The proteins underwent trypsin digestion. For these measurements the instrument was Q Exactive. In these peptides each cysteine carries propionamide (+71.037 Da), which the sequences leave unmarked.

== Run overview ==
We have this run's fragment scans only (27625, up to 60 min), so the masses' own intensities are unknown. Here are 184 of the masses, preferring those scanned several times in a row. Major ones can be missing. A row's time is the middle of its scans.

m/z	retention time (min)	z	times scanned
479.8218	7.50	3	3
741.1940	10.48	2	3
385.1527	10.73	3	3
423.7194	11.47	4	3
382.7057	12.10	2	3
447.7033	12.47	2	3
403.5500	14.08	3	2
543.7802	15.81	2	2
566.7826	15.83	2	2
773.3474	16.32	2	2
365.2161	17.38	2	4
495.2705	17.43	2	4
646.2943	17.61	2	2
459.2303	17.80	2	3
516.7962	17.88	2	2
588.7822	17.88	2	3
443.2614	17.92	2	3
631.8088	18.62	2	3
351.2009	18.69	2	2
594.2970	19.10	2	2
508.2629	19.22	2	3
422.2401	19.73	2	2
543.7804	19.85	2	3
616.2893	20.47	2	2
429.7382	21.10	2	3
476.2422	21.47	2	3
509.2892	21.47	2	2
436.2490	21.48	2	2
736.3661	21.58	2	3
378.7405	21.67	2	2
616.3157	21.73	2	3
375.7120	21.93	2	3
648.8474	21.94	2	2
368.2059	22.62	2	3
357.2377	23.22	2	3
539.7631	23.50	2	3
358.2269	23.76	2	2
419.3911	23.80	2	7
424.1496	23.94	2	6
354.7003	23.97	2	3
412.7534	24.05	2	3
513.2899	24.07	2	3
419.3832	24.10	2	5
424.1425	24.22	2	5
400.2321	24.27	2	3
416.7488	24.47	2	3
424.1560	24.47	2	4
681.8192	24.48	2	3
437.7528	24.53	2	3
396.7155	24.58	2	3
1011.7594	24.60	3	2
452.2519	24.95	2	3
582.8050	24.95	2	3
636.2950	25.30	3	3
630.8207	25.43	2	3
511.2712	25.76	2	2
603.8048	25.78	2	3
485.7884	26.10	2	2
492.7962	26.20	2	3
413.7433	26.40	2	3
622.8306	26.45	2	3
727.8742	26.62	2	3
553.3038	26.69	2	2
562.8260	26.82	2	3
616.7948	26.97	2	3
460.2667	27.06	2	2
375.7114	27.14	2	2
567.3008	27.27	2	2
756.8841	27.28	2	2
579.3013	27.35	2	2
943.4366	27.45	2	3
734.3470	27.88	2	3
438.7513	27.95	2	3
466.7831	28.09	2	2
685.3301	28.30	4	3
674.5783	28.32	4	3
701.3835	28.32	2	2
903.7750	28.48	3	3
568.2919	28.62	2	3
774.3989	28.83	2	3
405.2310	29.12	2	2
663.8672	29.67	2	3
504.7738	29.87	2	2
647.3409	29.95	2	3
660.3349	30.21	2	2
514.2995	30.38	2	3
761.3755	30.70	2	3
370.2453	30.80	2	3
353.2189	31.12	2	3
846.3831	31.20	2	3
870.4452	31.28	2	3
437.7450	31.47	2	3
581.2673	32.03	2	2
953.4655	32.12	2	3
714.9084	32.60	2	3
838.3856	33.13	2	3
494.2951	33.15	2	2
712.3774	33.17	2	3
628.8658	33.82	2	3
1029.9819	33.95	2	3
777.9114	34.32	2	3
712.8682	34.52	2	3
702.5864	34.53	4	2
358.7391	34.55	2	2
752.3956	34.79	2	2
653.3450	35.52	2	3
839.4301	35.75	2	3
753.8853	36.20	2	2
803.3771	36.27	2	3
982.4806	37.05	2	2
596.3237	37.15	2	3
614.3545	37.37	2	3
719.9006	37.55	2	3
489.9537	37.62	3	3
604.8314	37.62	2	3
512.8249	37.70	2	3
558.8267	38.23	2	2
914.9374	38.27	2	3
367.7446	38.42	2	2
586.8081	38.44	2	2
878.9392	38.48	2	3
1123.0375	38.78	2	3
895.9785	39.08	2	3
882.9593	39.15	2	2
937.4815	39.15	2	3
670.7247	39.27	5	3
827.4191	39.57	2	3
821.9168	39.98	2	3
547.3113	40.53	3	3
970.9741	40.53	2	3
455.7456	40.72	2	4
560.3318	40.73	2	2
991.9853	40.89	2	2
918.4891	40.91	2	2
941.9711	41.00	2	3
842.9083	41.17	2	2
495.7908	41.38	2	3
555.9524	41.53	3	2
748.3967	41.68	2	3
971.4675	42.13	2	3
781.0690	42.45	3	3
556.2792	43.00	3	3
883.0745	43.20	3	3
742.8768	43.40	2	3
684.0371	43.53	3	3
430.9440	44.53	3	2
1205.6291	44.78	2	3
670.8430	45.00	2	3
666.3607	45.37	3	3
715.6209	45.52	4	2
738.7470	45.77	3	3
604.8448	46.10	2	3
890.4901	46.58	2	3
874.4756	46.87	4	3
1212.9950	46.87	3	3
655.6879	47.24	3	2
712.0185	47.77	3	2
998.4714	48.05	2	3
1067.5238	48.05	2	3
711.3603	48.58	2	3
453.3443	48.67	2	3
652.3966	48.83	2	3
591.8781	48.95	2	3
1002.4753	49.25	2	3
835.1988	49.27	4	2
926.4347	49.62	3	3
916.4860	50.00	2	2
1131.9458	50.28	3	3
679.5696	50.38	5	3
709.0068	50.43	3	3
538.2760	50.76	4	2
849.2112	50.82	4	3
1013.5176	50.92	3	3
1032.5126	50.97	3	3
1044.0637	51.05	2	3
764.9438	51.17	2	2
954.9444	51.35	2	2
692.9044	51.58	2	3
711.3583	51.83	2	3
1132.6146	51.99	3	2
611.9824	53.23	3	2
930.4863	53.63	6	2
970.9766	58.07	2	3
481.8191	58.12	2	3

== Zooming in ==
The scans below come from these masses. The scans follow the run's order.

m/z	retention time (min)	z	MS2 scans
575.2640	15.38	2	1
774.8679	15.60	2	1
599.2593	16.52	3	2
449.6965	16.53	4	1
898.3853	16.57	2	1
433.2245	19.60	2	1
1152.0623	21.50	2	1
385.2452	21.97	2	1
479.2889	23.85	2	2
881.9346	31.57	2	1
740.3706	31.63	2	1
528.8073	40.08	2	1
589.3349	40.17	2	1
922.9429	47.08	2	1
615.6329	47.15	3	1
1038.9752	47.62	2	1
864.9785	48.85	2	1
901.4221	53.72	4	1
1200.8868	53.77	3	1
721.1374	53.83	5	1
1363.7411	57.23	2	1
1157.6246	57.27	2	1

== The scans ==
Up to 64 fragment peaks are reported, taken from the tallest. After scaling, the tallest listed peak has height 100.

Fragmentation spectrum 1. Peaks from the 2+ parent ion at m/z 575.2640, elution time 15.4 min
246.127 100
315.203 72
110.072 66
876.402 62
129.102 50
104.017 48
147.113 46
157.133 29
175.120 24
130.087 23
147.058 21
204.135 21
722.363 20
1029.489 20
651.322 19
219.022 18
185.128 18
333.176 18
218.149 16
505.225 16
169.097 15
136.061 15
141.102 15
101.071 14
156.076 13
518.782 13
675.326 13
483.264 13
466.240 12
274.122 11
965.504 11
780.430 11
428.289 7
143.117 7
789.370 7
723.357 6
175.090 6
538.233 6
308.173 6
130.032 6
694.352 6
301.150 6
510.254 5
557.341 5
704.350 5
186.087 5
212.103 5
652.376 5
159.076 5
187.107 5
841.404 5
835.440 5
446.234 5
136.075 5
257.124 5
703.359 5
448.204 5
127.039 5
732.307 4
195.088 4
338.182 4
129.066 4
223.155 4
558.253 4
Peptide call: CVSNVAGDGEK [very high]
Identified fragments: 129.102: y1-H2O, 130.087: y1-NH3, 147.058: a1, 147.113: y1, 246.127: a2, 274.122: b2, 301.150: VSN internal, 333.176: y3, 448.204: y4, 505.225: y5, 558.253: y6-H2O, 675.326: y7, 789.370: y8, 876.402: y9
Looks chimeric with: LAGQQSHIPAK [z=2] - 185.128: b2, 218.149: y2, 315.203: y3, 428.289: y4, 652.376: y6, 780.430: y7, 835.440: b8

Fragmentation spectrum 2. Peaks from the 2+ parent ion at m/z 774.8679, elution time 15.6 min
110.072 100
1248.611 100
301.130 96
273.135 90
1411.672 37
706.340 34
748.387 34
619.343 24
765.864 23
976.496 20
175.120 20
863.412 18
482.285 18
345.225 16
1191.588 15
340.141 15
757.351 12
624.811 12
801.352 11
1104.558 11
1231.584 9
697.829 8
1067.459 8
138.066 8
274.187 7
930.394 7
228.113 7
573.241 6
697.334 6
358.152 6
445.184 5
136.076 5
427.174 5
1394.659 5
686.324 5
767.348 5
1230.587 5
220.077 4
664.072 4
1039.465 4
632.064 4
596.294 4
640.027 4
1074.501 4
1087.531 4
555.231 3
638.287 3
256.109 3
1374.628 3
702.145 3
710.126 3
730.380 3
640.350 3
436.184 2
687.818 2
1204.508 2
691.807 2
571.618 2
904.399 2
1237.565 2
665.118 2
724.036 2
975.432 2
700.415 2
Peptide call: HYGSQIDEHHAVR [low]; HYGSQLDEHHAVR [low]
The I/L forms fit the peaks equally well.
Identified fragments, taking the likeliest candidate: 110.072: immonium H, 136.076: immonium Y, 175.120: y1, 273.135: a2, 274.187: y2, 301.130: b2, 340.141: b3-H2O, 345.225: y3, 358.152: b3, 427.174: b4-H2O, 436.184: YGSQ internal, 445.184: b4, 482.285: y4, 555.231: b5-H2O, 573.241: b5, 596.294: y10^2, 619.343: y5, 624.811: y11^2, 638.287: b11^2, 686.324: b6, 687.818: b12^2, 697.334: y12-H2O^2, 697.829: y12-NH3^2, 706.340: y12^2, 730.380: y6-H2O, 748.387: y6, 765.864: p-H2O^2, 801.352: b7, 863.412: y7, 930.394: b8, 976.496: y8, 1039.465: a9, 1067.459: b9, 1087.531: y9-NH3, 1104.558: y9, 1191.588: y10, 1204.508: b10, 1230.587: y11-H2O, 1231.584: y11-NH3, 1248.611: y11, 1374.628: b12, 1394.659: y12-NH3, 1411.672: y12

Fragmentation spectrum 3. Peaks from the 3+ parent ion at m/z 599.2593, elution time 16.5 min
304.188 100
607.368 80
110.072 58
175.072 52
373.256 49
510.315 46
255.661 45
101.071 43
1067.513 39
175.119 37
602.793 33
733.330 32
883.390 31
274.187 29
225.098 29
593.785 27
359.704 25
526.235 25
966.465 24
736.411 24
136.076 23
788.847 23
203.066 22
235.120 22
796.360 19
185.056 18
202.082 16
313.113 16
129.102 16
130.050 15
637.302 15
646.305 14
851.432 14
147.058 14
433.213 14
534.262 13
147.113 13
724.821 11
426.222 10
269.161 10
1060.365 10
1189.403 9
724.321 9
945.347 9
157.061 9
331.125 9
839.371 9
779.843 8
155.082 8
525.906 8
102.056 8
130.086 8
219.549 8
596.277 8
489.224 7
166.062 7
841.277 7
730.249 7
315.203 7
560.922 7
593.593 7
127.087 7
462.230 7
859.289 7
Peptide call: DSQCSHTDDEPHVVR [very high]
Identified fragments: 101.071: immonium Q, 102.056: immonium E, 110.072: immonium H, 175.072: a2, 175.119: y1, 185.056: b2-H2O, 203.066: b2, 225.098: SH internal, 235.120: PH internal, 255.661: y4^2, 274.187: y2, 304.188: y5^2, 313.113: b3-H2O, 331.125: b3, 359.704: y6-H2O^2, 373.256: y3, 426.222: y7^2, 489.224: y12^3, 510.315: y4, 534.262: y9^2, 560.922: y14^3, 593.785: y10-H2O^2, 602.793: y10^2, 607.368: y5, 637.302: y11-H2O^2, 646.305: y11^2, 724.321: y12-H2O^2, 724.821: y12-NH3^2, 733.330: y12^2, 736.411: y6, 788.847: y13-NH3^2, 851.432: y7, 966.465: y8, 1060.365: b9, 1067.513: y9, 1189.403: b10
Looks chimeric with: GGSISGGGYGSGGGK [z=2] - 147.113: y1, 202.082: b3, 462.230: y6, 796.360: y10, 883.390: y11

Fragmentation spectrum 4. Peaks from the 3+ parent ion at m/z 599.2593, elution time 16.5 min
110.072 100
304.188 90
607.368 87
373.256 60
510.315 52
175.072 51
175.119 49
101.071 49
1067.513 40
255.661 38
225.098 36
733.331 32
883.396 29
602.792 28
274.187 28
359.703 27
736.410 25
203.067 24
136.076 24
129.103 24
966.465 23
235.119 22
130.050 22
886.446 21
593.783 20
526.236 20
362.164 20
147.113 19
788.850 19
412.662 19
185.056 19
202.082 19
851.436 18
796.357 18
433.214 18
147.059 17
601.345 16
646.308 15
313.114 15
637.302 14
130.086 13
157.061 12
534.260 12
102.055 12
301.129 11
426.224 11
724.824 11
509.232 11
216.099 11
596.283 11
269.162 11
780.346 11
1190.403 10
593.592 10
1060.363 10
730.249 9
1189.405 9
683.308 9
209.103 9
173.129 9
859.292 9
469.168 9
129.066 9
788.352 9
The same precursor as scan 3 and at about the same time. The peaks in common include that scan's y7, y7^2, y8, y9, y9^2, y10^2, y11^2 and y12^2.
Peptide call: DSQCSHTDDEPHVVR [very high]
Identified fragments: 101.071: immonium Q, 102.055: immonium E, 110.072: immonium H, 175.072: a2, 175.119: y1, 185.056: b2-H2O, 203.067: b2, 216.099: SQ internal, 225.098: SH internal, 235.119: PH internal, 255.661: y4^2, 274.187: y2, 304.188: y5^2, 313.114: b3-H2O, 359.703: y6-H2O^2, 373.256: y3, 426.224: y7^2, 469.168: HTDD internal, 510.315: y4, 534.260: y9^2, 593.783: y10-H2O^2, 602.792: y10^2, 607.368: y5, 637.302: y11-H2O^2, 646.308: y11^2, 733.331: y12^2, 736.410: y6, 788.352: y13-H2O^2, 788.850: y13-NH3^2, 851.436: y7, 966.465: y8, 1060.363: b9, 1067.513: y9, 1189.405: b10, 1190.403: b10 M+1

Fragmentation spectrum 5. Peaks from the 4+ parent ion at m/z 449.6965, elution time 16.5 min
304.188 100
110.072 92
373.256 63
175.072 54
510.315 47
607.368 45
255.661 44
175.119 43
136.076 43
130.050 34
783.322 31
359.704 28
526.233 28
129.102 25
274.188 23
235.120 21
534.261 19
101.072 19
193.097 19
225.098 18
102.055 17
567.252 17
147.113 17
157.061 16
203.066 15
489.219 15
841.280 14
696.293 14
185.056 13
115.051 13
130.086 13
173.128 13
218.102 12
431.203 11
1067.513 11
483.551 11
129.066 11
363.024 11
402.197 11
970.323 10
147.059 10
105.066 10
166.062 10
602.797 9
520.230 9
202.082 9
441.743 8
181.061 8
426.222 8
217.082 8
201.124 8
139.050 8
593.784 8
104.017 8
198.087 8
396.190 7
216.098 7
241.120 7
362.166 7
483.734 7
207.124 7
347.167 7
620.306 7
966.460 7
Same neutral mass as scan 3, in a different charge state and at about the same time. Recurring here: scan 3's y4^2, y5, y5^2, y7^2, y8, y9, y9^2 and y12^3.
Peptide call: DSQCSHTDDEPHVVR [very high]
Identified fragments: 101.072: immonium Q, 102.055: immonium E, 110.072: immonium H, 175.072: a2, 175.119: y1, 185.056: b2-H2O, 198.087: SQ-H2O internal, 203.066: b2, 207.124: PH-CO internal, 216.098: SQ internal, 217.082: TD internal, 225.098: SH internal, 235.120: PH internal, 255.661: y4^2, 274.188: y2, 304.188: y5^2, 359.704: y6-H2O^2, 373.256: y3, 402.197: y10^3, 426.222: y7^2, 431.203: y11^3, 483.734: y8^2, 489.219: y12^3, 510.315: y4, 534.261: y9^2, 593.784: y10-H2O^2, 607.368: y5, 966.460: y8, 1067.513: y9

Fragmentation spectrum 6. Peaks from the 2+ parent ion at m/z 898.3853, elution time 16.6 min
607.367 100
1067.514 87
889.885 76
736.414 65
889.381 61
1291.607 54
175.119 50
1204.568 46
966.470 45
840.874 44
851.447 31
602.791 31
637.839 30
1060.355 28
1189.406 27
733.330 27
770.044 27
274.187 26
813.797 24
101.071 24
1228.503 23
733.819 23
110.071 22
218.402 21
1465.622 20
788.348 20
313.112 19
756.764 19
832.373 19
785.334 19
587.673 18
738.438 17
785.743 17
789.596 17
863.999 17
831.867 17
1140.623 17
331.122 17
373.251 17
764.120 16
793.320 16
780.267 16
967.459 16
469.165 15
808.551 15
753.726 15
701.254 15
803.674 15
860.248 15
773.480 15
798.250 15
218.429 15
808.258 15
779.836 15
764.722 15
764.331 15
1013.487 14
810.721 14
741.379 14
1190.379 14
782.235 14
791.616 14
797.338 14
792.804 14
The same neutral mass as scan 3, at another charge and at about the same time. Shared peaks include scan 3's y3, y5, y6, y7, y8, y9, y10^2 and y12^2.
Peptide call: DSQCSHTDDEPHVVR [very high]
Identified fragments: 101.071: immonium Q, 110.071: immonium H, 175.119: y1, 274.187: y2, 313.112: b3-H2O, 331.122: b3, 373.251: y3, 469.165: HTDD internal, 602.791: y10^2, 607.367: y5, 733.330: y12^2, 736.414: y6, 788.348: y13-H2O^2, 831.867: y14-H2O^2, 832.373: y14-NH3^2, 840.874: y14^2, 851.447: y7, 889.381: p-H2O^2, 889.885: p-NH3^2, 966.470: y8, 1060.355: b9, 1067.514: y9, 1189.406: b10, 1204.568: y10, 1291.607: y11, 1465.622: y12

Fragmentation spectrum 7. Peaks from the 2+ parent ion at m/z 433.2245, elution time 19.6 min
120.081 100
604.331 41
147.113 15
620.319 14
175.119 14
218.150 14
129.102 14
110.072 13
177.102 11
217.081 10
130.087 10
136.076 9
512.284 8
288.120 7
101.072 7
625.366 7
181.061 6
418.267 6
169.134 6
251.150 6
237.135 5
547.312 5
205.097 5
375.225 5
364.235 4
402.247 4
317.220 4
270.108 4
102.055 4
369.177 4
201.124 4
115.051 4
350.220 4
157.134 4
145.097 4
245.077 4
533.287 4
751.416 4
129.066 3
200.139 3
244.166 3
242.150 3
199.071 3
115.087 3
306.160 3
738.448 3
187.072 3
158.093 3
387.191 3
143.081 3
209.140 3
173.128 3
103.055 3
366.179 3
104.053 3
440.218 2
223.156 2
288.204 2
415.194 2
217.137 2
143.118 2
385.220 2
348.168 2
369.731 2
Peptide call: GGFGETVAK [very high]
Identified fragments: 102.055: immonium E, 115.051: b2, 120.081: immonium F, 129.102: y1-H2O, 130.087: y1-NH3, 147.113: y1, 177.102: GF-CO internal, 187.072: GE internal, 200.139: y2-H2O, 201.124: y2-NH3, 205.097: GF internal, 218.150: y2, 270.108: GET-H2O internal, 288.120: GET internal, 317.220: y3, 387.191: GETV internal, 418.267: y4, 547.312: y5, 604.331: y6

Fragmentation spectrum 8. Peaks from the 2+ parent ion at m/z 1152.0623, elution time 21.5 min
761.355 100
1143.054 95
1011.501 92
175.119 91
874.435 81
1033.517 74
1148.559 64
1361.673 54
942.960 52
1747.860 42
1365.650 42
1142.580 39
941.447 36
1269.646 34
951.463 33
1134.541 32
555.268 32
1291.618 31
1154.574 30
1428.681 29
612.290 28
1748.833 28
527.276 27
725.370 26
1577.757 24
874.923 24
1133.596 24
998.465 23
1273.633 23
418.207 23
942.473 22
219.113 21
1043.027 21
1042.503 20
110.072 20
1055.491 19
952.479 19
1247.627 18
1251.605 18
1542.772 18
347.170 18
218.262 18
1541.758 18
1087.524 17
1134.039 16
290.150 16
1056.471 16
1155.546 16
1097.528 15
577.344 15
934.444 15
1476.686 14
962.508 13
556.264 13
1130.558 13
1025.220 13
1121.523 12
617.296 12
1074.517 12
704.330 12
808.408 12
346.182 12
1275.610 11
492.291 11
Peptide call: AFAQHGLTDNVHHIGSAQAGDR as its M+1 isotope [very high]
Identified fragments: 110.072: immonium H, 175.119: y1, 219.113: b2, 290.150: b3, 347.170: y3, 418.207: b4, 527.276: a5, 555.268: b5, 612.290: b6, 617.296: y6, 704.330: y7, 725.370: b7, 761.355: y8, 808.408: b8-H2O, 874.435: y9, 934.444: b18-NH3^2, 941.447: b9, 942.960: b18^2, 998.465: b20-NH3^2, 1011.501: y10, 1033.517: y20-H2O^2, 1042.503: y20^2, 1055.491: b10, 1130.558: y11-H2O, 1143.054: p-NH3^2, 1148.559: y11, 1154.574: b11, 1247.627: y12, 1291.618: b12, 1361.673: y13, 1428.681: b13, 1476.686: y14, 1541.758: b14, 1542.772: b14 M+1, 1577.757: y15, 1747.860: y17

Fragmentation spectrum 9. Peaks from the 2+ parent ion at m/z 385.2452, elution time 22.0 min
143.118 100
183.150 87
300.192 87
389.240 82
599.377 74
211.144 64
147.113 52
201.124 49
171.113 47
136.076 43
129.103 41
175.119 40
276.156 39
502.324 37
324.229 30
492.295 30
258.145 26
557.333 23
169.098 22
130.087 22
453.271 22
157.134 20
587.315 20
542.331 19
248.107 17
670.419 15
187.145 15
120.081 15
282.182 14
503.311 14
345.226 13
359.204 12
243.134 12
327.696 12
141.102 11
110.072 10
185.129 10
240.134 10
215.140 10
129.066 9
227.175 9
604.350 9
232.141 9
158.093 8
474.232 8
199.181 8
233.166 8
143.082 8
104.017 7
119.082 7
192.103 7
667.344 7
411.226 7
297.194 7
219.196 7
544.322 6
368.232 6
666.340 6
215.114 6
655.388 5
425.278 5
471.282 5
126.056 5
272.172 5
Peptide call: VAPILEK [very high]
Identified fragments: 129.103: y1-H2O, 130.087: y1-NH3, 141.102: AP-CO internal, 143.118: a2, 147.113: y1, 169.098: AP internal, 171.113: b2, 183.150: PI-CO internal, 199.181: IL-CO internal, 211.144: PI internal, 215.140: LE-CO internal, 227.175: IL internal, 243.134: LE internal, 258.145: y2-H2O, 276.156: y2, 282.182: API internal, 300.192: y5^2, 324.229: PIL internal, 389.240: y3, 453.271: PILE internal, 502.324: y4, 599.377: y5, 670.419: y6

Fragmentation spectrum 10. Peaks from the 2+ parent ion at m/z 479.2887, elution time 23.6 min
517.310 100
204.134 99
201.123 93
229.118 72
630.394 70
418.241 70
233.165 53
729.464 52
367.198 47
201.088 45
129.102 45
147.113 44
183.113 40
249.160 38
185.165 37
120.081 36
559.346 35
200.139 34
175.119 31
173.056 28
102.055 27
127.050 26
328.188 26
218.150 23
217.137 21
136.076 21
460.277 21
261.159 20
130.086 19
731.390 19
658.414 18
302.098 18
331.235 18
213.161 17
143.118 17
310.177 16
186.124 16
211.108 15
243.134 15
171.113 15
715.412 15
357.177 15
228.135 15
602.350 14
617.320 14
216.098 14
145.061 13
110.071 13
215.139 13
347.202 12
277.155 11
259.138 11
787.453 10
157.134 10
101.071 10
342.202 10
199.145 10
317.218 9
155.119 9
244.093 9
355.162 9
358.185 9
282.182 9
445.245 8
Peptide call: EVVIVAATR [high]
Identified fragments: 102.055: a1, 175.119: y1, 201.123: a2, 211.108: b2-H2O, 229.118: b2, 259.138: y2-NH3, 310.177: b3-H2O, 328.188: b3, 347.202: y3, 418.241: y4, 517.310: y5, 630.394: y6, 729.464: y7

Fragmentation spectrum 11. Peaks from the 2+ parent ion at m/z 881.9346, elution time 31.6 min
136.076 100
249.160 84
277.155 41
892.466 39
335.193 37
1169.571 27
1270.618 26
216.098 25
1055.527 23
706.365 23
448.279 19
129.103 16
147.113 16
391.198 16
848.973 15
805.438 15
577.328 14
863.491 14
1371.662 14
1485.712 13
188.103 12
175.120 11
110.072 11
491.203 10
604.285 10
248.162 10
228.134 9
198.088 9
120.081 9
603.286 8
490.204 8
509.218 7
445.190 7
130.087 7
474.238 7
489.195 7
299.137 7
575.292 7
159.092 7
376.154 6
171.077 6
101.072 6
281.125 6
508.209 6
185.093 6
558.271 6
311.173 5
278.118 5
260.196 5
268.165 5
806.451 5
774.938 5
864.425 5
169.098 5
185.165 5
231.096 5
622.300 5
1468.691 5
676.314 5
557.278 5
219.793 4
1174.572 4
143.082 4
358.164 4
Peptide call: YLNTTNYSVEEISTK as its M+1 isotope [very high]
Identified fragments: 129.103: y1-H2O, 130.087: y1-NH3, 136.076: immonium Y, 147.113: y1, 188.103: NT-CO internal, 198.088: NT-H2O internal, 216.098: NT internal, 228.134: LN internal, 248.162: y2, 249.160: a2, 277.155: b2, 335.193: y3, 358.164: VEE internal, 391.198: b3, 448.279: y4, 474.238: b4-H2O, 575.292: b5-H2O, 577.328: y5, 706.365: y6, 805.438: y7, 892.466: y8, 1055.527: y9, 1169.571: y10, 1270.618: y11, 1371.662: y12, 1468.691: y13-NH3, 1485.712: y13

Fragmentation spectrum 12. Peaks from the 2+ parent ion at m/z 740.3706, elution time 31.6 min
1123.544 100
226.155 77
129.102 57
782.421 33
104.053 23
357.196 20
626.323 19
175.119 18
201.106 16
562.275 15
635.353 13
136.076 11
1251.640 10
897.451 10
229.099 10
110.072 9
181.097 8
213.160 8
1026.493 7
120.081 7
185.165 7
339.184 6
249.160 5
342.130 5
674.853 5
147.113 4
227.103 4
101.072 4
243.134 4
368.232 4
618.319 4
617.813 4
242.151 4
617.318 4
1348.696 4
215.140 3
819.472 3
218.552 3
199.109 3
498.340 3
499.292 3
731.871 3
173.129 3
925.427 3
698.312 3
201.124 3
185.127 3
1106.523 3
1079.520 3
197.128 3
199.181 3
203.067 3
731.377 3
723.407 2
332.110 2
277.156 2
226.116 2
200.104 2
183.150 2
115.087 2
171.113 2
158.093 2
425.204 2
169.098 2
Peptide call: MPKPEDFPYTVR [very high]
Identified fragments: 104.053: immonium M, 120.081: immonium F, 136.076: immonium Y, 158.093: y1-NH3, 173.129: TV-CO internal, 175.119: y1, 199.109: PE-CO internal, 201.106: a2, 201.124: TV internal, 226.155: PK internal, 227.103: PE internal, 229.099: b2, 339.184: b3-H2O, 342.130: PED internal, 357.196: b3, 562.275: y9^2, 617.318: y10-H2O^2, 617.813: y10-NH3^2, 618.319: y10-NH3^2 M+1, 626.323: y10^2, 635.353: y5, 674.853: y11^2, 698.312: b6, 782.421: y6, 897.451: y7, 1026.493: y8, 1106.523: y9-NH3, 1123.544: y9, 1251.640: y10, 1348.696: y11

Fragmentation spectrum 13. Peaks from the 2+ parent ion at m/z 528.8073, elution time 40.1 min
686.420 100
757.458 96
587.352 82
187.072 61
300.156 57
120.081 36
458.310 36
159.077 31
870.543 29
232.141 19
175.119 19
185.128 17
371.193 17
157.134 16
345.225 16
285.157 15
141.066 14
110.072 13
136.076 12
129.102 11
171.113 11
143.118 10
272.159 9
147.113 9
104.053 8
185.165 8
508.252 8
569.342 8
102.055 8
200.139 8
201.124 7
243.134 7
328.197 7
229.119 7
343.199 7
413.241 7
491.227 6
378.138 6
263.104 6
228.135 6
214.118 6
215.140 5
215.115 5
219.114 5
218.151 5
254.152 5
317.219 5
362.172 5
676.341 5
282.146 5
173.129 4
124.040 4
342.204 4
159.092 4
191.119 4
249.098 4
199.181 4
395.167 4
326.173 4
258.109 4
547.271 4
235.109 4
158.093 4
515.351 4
Peptide call: GELAVELLGR [very high]
Identified fragments: 102.055: immonium E, 143.118: AV-CO internal, 157.134: LA-CO internal, 158.093: y1-NH3, 159.077: a2, 171.113: AV internal, 175.119: y1, 185.128: LA internal, 187.072: b2, 201.124: VE-CO internal, 215.115: y2-NH3, 215.140: EL-CO internal, 229.119: VE internal, 232.141: y2, 243.134: EL internal, 272.159: a3, 282.146: b3-H2O, 300.156: b3, 328.197: y3-NH3, 342.204: VEL internal, 343.199: a4, 345.225: y3, 371.193: b4, 413.241: ELAV internal, 458.310: y4, 569.342: y5-H2O, 587.352: y5, 686.420: y6, 757.458: y7, 870.543: y8
Looks chimeric with: QHELPAMDFVVVAK [z=3] - 147.113: y1, 218.151: y2, 317.219: y3, 395.167: b3, 508.252: b4, 676.341: b6

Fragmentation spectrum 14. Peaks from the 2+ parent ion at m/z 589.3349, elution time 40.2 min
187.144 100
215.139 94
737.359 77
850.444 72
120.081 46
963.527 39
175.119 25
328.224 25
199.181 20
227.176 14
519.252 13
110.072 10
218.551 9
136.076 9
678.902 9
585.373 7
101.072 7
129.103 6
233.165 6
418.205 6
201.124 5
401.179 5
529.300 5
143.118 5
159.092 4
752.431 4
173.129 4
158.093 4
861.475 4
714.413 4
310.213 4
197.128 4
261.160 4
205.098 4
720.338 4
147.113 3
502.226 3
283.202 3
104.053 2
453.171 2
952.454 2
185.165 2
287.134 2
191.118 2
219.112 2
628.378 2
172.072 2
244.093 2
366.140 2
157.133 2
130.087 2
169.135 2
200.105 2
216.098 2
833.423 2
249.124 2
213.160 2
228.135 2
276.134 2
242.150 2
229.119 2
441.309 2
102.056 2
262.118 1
Peptide call: TLILFATNER [very high]
Identified fragments: 102.056: immonium E, 120.081: immonium F, 158.093: y1-NH3, 175.119: y1, 187.144: a2, 191.118: FA-CO internal, 197.128: b2-H2O, 199.181: LI-CO internal, 215.139: b2, 216.098: TN internal, 219.112: FA internal, 227.176: LI internal, 233.165: LF-CO internal, 244.093: NE internal, 261.160: LF internal, 287.134: y2-NH3, 310.213: b3-H2O, 328.224: b3, 401.179: y3-NH3, 418.205: y3, 441.309: b4, 502.226: y4-NH3, 519.252: y4, 720.338: y6-NH3, 737.359: y6, 833.423: y7-NH3, 850.444: y7, 963.527: y8

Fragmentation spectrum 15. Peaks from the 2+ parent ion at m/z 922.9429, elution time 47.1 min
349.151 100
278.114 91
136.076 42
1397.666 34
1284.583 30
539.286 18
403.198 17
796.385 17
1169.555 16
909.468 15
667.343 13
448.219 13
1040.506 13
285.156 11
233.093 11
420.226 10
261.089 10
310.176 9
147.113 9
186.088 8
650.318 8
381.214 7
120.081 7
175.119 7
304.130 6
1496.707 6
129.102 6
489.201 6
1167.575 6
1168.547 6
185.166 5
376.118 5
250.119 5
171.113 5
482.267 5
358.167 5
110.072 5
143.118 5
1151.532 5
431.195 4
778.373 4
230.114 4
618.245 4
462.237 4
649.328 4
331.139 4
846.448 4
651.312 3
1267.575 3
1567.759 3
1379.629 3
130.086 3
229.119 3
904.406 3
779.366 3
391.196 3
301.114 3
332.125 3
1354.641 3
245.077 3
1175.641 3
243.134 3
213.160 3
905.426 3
Peptide call: YNAVIDEMLEQGTAYK [very high]
Identified fragments: 129.102: y1-H2O, 130.086: y1-NH3, 136.076: immonium Y, 143.118: AV-CO internal, 147.113: y1, 171.113: AV internal, 185.166: VI-CO internal, 186.088: NA internal, 213.160: VI internal, 229.119: ID internal, 230.114: GTA internal, 243.134: LE internal, 245.077: DE internal, 250.119: a2, 261.089: b2-NH3, 278.114: b2, 285.156: NAV internal, 310.176: y2, 331.139: b3-H2O, 332.125: b3-NH3, 349.151: b3, 376.118: DEM internal, 381.214: y3, 420.226: a4, 431.195: b4-NH3, 448.219: b4, 482.267: y4, 489.201: IDEM internal, 539.286: y5, 649.328: y6-H2O, 650.318: y6-NH3, 667.343: y6, 778.373: y7-H2O, 779.366: y7-NH3, 796.385: y7, 909.468: y8, 1040.506: y9, 1151.532: y10-H2O, 1169.555: y10, 1284.583: y11, 1397.666: y12, 1567.759: y14

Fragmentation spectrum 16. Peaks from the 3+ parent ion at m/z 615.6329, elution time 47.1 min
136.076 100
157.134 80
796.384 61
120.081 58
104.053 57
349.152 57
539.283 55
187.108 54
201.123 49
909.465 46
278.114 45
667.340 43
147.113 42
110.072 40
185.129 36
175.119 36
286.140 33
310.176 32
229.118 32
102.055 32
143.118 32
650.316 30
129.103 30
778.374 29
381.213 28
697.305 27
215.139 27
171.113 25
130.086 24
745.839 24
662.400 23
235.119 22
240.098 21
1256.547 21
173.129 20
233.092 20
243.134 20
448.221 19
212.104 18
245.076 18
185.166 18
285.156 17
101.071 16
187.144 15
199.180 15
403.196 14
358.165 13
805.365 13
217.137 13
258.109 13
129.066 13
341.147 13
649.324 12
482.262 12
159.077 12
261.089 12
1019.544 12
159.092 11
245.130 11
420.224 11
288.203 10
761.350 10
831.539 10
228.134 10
Same neutral mass as scan 15, in a different charge state and at about the same time. Shared peaks include that scan's y1, y2, y3, y4, y5, y6, y7 and y8.
Peptide call: YNAVIDEMLEQGTAYK [very high]
Identified fragments: 101.071: immonium Q, 102.055: immonium E, 104.053: immonium M, 129.103: y1-H2O, 130.086: y1-NH3, 136.076: immonium Y, 143.118: AV-CO internal, 147.113: y1, 159.077: GT internal, 171.113: AV internal, 201.123: ID-CO internal, 215.139: LE-CO internal, 217.137: ML-CO internal, 229.118: ID internal, 240.098: EQ-H2O internal, 243.134: LE internal, 245.076: DE internal, 245.130: ML internal, 258.109: EQ internal, 261.089: b2-NH3, 278.114: b2, 285.156: NAV internal, 310.176: y2, 349.152: b3, 381.213: y3, 420.224: a4, 448.221: b4, 482.262: y4, 539.283: y5, 649.324: y6-H2O, 650.316: y6-NH3, 667.340: y6, 778.374: y7-H2O, 796.384: y7, 805.365: b7, 909.465: y8

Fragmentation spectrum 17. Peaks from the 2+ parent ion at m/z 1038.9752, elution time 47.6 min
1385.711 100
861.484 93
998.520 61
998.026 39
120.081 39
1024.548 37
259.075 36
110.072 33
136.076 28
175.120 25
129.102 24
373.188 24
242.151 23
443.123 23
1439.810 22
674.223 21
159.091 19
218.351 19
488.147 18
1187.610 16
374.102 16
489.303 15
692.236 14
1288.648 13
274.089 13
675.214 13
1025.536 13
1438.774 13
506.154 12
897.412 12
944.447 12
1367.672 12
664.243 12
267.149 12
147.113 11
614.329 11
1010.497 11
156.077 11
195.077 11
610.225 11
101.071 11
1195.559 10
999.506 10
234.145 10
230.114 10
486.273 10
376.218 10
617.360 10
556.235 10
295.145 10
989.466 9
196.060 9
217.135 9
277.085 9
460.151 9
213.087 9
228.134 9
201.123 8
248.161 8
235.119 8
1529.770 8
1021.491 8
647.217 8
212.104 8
Peptide call: EM[+15.9949]DNWPTYYPFQLQTK [very high]
Identified fragments: 101.071: immonium Q, 120.081: immonium F, 129.102: y1-H2O, 136.076: immonium Y, 147.113: y1, 159.091: immonium W, 212.104: QT-H2O internal, 213.087: b2-CH4SO, 230.114: QT internal, 242.151: QL internal, 248.161: y2, 259.075: b2-H2O, 277.085: b2, 373.188: PFQ internal, 374.102: b3-H2O, 376.218: y3, 486.273: PFQL internal, 488.147: b4-H2O, 489.303: y4, 506.154: b4, 614.329: PFQLQ internal, 617.360: y5, 664.243: a5, 674.223: b5-H2O, 675.214: b5-NH3, 692.236: b5, 861.484: y7, 1024.548: y8, 1187.610: y9, 1288.648: y10, 1385.711: y11

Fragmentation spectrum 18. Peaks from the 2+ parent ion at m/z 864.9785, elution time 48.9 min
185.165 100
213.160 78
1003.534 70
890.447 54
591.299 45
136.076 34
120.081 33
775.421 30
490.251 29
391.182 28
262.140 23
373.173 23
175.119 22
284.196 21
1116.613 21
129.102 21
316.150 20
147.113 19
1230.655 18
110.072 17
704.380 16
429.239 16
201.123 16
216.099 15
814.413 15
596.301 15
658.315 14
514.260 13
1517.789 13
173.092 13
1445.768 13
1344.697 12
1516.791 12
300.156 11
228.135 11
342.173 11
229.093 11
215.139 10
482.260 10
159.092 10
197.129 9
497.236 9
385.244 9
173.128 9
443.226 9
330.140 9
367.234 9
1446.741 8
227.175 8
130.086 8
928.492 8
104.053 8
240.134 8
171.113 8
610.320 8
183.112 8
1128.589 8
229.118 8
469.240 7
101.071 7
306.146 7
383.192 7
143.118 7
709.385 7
Peptide call: LVATNNLLDALTVEDK [very high]
Identified fragments: 129.102: y1-H2O, 130.086: y1-NH3, 143.118: VA-CO internal, 147.113: y1, 171.113: VA internal, 173.092: AT internal, 173.128: TV-CO internal, 183.112: TV-H2O internal, 185.165: a2, 197.129: LT-H2O internal, 201.123: TV internal, 213.160: b2, 215.139: LT internal, 216.099: TN internal, 227.175: LL internal, 228.135: NL internal, 229.093: NN internal, 229.118: LD internal, 262.140: y2, 284.196: b3, 300.156: LDA internal, 330.140: TNN internal, 367.234: b4-H2O, 373.173: y3-H2O, 385.244: b4, 391.182: y3, 443.226: TNNL internal, 482.260: b5-NH3, 490.251: y4, 591.299: y5, 596.301: b6-NH3, 704.380: y6, 709.385: b7-NH3, 775.421: y7, 890.447: y8, 1003.534: y9, 1116.613: y10, 1230.655: y11, 1344.697: y12, 1516.791: y14, 1517.789: y14 M+1

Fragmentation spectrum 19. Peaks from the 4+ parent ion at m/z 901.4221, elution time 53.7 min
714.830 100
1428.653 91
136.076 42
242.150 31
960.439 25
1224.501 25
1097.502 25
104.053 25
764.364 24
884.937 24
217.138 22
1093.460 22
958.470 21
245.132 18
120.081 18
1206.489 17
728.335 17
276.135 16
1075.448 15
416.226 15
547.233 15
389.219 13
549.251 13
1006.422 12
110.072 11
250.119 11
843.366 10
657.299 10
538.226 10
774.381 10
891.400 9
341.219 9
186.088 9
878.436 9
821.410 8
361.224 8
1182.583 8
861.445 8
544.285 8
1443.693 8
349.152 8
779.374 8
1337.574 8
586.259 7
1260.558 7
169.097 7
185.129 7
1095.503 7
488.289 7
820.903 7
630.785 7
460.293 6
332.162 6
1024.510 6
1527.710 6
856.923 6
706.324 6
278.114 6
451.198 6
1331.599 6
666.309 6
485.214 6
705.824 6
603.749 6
Peptide call: AFEHTAAYDSMIANYFGALVPAYHGETEQPSGR as its M+2 isotope [very high]
Identified fragments: 104.053: immonium M, 110.072: immonium H, 120.081: immonium F, 136.076: immonium Y, 169.097: PA internal, 185.129: IA internal, 186.088: AN internal, 217.138: MI-CO internal, 242.150: GAL internal, 245.132: MI internal, 250.119: NY-CO internal, 276.135: FGA internal, 278.114: NY internal, 332.162: SMI internal, 341.219: GALV internal, 349.152: ANY internal, 389.219: FGAL internal, 416.226: y4, 485.214: b4, 538.226: b10-H2O^2, 544.285: y5, 547.233: b10^2, 549.251: y10^2, 586.259: b5, 603.749: b11-H2O^2, 630.785: y11^2, 657.299: b6, 666.309: y12^2, 705.824: y13-H2O^2, 706.324: y13-H2O^2 M+1, 714.830: y13^2, 728.335: b7, 764.364: y14^2, 774.381: y7, 820.903: y15^2, 821.410: y15^2 M+1, 843.366: b15^2, 884.937: y17^2, 891.400: b8, 958.470: y18^2, 960.439: y9, 1006.422: b9, 1075.448: b10-H2O, 1093.460: b10, 1097.502: y10, 1206.489: b11-H2O, 1224.501: b11, 1260.558: y11, 1331.599: y12, 1337.574: b12, 1428.653: y13, 1527.710: y14

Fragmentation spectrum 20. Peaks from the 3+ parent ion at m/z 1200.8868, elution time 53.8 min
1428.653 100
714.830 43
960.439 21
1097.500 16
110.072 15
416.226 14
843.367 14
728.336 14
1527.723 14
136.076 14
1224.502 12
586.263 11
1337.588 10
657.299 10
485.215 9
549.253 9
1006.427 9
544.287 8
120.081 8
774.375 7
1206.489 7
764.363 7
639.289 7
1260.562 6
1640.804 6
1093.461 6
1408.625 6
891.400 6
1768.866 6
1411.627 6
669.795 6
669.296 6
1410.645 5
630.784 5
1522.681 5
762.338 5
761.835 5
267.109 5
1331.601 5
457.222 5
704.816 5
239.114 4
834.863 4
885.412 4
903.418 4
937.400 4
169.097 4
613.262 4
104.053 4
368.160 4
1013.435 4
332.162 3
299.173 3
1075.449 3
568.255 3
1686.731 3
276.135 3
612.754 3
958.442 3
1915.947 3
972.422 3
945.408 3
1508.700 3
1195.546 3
Peptide call: AFEHTAAYDSMIANYFGALVPAYHGETEQPSGR [very high]
Identified fragments: 104.053: immonium M, 110.072: immonium H, 120.081: immonium F, 136.076: immonium Y, 169.097: PA internal, 239.114: HT internal, 267.109: EH internal, 276.135: FGA internal, 299.173: IAN internal, 332.162: SMI internal, 368.160: EHT internal, 416.226: y4, 457.222: a4, 485.215: b4, 544.287: y5, 549.253: y10^2, 568.255: b5-H2O, 586.263: b5, 612.754: b11^2, 630.784: y11^2, 639.289: b6-H2O, 657.299: b6, 669.296: b12^2, 669.795: b12^2 M+1, 704.816: b13^2, 714.830: y13^2, 728.336: b7, 761.835: b14^2, 762.338: b14^2 M+1, 764.363: y14^2, 774.375: y7, 834.863: b15-NH3^2, 843.367: b15^2, 885.412: y8-H2O, 891.400: b8, 903.418: y8, 945.408: b17^2, 960.439: y9, 972.422: b18-NH3^2, 1006.427: b9, 1075.449: b10-H2O, 1093.461: b10, 1097.500: y10, 1206.489: b11-H2O, 1224.502: b11, 1260.562: y11, 1331.601: y12, 1337.588: b12, 1408.625: b13, 1410.645: y13-H2O, 1411.627: y13-NH3, 1428.653: y13, 1527.723: y14, 1640.804: y15, 1768.866: y17, 1915.947: y18

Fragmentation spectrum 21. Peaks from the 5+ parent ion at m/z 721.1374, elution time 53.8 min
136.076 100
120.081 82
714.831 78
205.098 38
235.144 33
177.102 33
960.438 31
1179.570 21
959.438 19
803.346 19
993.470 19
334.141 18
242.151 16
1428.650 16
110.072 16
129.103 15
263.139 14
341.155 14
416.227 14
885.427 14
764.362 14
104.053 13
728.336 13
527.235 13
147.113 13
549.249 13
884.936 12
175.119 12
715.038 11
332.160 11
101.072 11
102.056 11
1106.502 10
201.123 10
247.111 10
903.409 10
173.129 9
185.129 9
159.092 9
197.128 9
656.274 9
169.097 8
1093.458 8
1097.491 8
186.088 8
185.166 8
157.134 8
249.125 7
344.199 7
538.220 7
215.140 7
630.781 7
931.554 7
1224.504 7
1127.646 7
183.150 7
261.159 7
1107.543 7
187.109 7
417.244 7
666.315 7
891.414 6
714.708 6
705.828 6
Peptide call: AFEHTAAYDSMIANYFGALVPAYHGETEQPSGR as its M+1 isotope [high]; AFEHTAAYDSMIAN[+0.9840]YFGALVPAYHGETEQPSGR [very low]
The extra dalton could be deamidation or an isotope peak.
Identified fragments, taking the likeliest candidate: 101.072: immonium Q, 102.056: immonium E, 104.053: immonium M, 110.072: immonium H, 120.081: immonium F, 136.076: immonium Y, 157.134: IA-CO internal, 169.097: PA internal, 175.119: y1, 177.102: FG-CO internal, 185.129: IA internal, 186.088: AN internal, 197.128: VP internal, 205.098: FG internal, 242.151: GAL internal, 332.160: PAY internal, 416.227: y4, 538.220: b10-H2O^2, 549.249: y10^2, 630.781: y11^2, 705.828: y13-H2O^2, 714.831: y13^2, 728.336: b7, 764.362: y14^2, 884.936: y17^2, 891.414: b8, 903.409: y8, 960.438: y9, 1093.458: b10, 1097.491: y10, 1224.504: b11, 1428.650: y13

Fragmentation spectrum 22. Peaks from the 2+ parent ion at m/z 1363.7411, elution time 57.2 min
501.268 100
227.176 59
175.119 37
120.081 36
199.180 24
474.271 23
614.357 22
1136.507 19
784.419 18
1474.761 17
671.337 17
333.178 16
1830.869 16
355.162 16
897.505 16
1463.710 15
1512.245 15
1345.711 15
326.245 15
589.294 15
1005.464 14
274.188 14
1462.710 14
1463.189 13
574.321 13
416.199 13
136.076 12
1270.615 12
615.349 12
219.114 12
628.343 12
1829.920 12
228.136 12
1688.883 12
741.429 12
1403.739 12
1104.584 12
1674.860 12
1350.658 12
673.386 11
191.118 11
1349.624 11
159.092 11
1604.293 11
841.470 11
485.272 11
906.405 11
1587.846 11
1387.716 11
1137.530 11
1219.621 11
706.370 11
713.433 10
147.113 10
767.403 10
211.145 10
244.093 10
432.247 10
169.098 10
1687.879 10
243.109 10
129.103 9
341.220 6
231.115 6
Peptide call: LADSGLNIIAATSLTDAAQQVVAAVEGK [high]
Identified fragments: 129.103: y1-H2O, 147.113: y1, 333.178: y3, 432.247: y4, 485.272: y5-H2O, 574.321: y6, 671.337: b7, 673.386: y7, 767.403: b8-NH3, 784.419: b8, 897.505: b9, 1687.879: y17, 1688.883: y17 M+1

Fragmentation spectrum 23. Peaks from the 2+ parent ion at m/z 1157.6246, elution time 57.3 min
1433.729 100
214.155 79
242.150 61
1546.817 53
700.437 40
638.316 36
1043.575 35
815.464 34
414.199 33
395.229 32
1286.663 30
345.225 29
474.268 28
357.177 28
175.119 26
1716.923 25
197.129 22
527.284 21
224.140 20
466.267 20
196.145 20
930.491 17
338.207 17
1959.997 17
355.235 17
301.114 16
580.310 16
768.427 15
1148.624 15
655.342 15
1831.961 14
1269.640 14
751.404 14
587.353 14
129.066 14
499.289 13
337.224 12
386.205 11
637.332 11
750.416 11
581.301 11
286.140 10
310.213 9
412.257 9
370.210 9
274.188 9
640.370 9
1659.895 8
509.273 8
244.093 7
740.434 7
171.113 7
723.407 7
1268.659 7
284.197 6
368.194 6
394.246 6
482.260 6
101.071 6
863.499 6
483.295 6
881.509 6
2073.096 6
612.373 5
Peptide call: QIIGADGLIFQDLDDLIEAVR [very high]
Identified fragments: 101.071: a1, 129.066: GA internal, 171.113: IG internal, 175.119: y1, 214.155: a2, 224.140: b2-H2O, 242.150: b2, 244.093: QD internal, 274.188: y2, 284.197: IIG internal, 286.140: DGL internal, 301.114: GADG internal, 337.224: b3-H2O, 338.207: b3-NH3, 345.225: y3, 355.235: b3, 357.177: QDL internal, 394.246: b4-H2O, 395.229: b4-NH3, 412.257: b4, 466.267: b5-NH3, 474.268: y4, 483.295: b5, 580.310: b6-H2O, 587.353: y5, 637.332: b7-H2O, 638.316: b7-NH3, 655.342: b7, 700.437: y6, 740.434: a8, 750.416: b8-H2O, 751.404: b8-NH3, 768.427: b8, 815.464: y7, 863.499: b9-H2O, 881.509: b9, 930.491: y8, 1043.575: y9, 1148.624: p-H2O^2, 1268.659: y11-H2O, 1269.640: y11-NH3, 1286.663: y11, 1433.729: y12, 1546.817: y13, 1659.895: y14, 1716.923: y15, 1831.961: y16, 1959.997: y18, 2073.096: y19

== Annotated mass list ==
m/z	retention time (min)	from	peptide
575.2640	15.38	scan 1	CVSNVAGDGEK
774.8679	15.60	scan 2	HYGSQIDEHHAVR (I or L uncertain)
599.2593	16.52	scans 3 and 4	DSQCSHTDDEPHVVR
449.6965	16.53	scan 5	DSQCSHTDDEPHVVR
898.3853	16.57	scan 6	DSQCSHTDDEPHVVR
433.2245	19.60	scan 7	GGFGETVAK
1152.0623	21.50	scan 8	AFAQHGLTDNVHHIGSAQAGDR as its M+1 isotope
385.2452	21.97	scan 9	VAPILEK
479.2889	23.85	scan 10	EVVIVAATR
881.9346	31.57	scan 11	YLNTTNYSVEEISTK as its M+1 isotope
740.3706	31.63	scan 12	MPKPEDFPYTVR
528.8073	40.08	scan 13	GELAVELLGR
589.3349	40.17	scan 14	TLILFATNER
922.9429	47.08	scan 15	YNAVIDEMLEQGTAYK
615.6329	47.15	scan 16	YNAVIDEMLEQGTAYK
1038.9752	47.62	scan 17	EM[+15.9949]DNWPTYYPFQLQTK
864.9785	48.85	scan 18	LVATNNLLDALTVEDK
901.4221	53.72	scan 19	AFEHTAAYDSMIANYFGALVPAYHGETEQPSGR as its M+2 isotope
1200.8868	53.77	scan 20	AFEHTAAYDSMIANYFGALVPAYHGETEQPSGR
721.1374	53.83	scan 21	AFEHTAAYDSMIANYFGALVPAYHGETEQPSGR as its M+1 isotope
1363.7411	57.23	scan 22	LADSGLNIIAATSLTDAAQQVVAAVEGK
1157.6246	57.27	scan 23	QIIGADGLIFQDLDDLIEAVR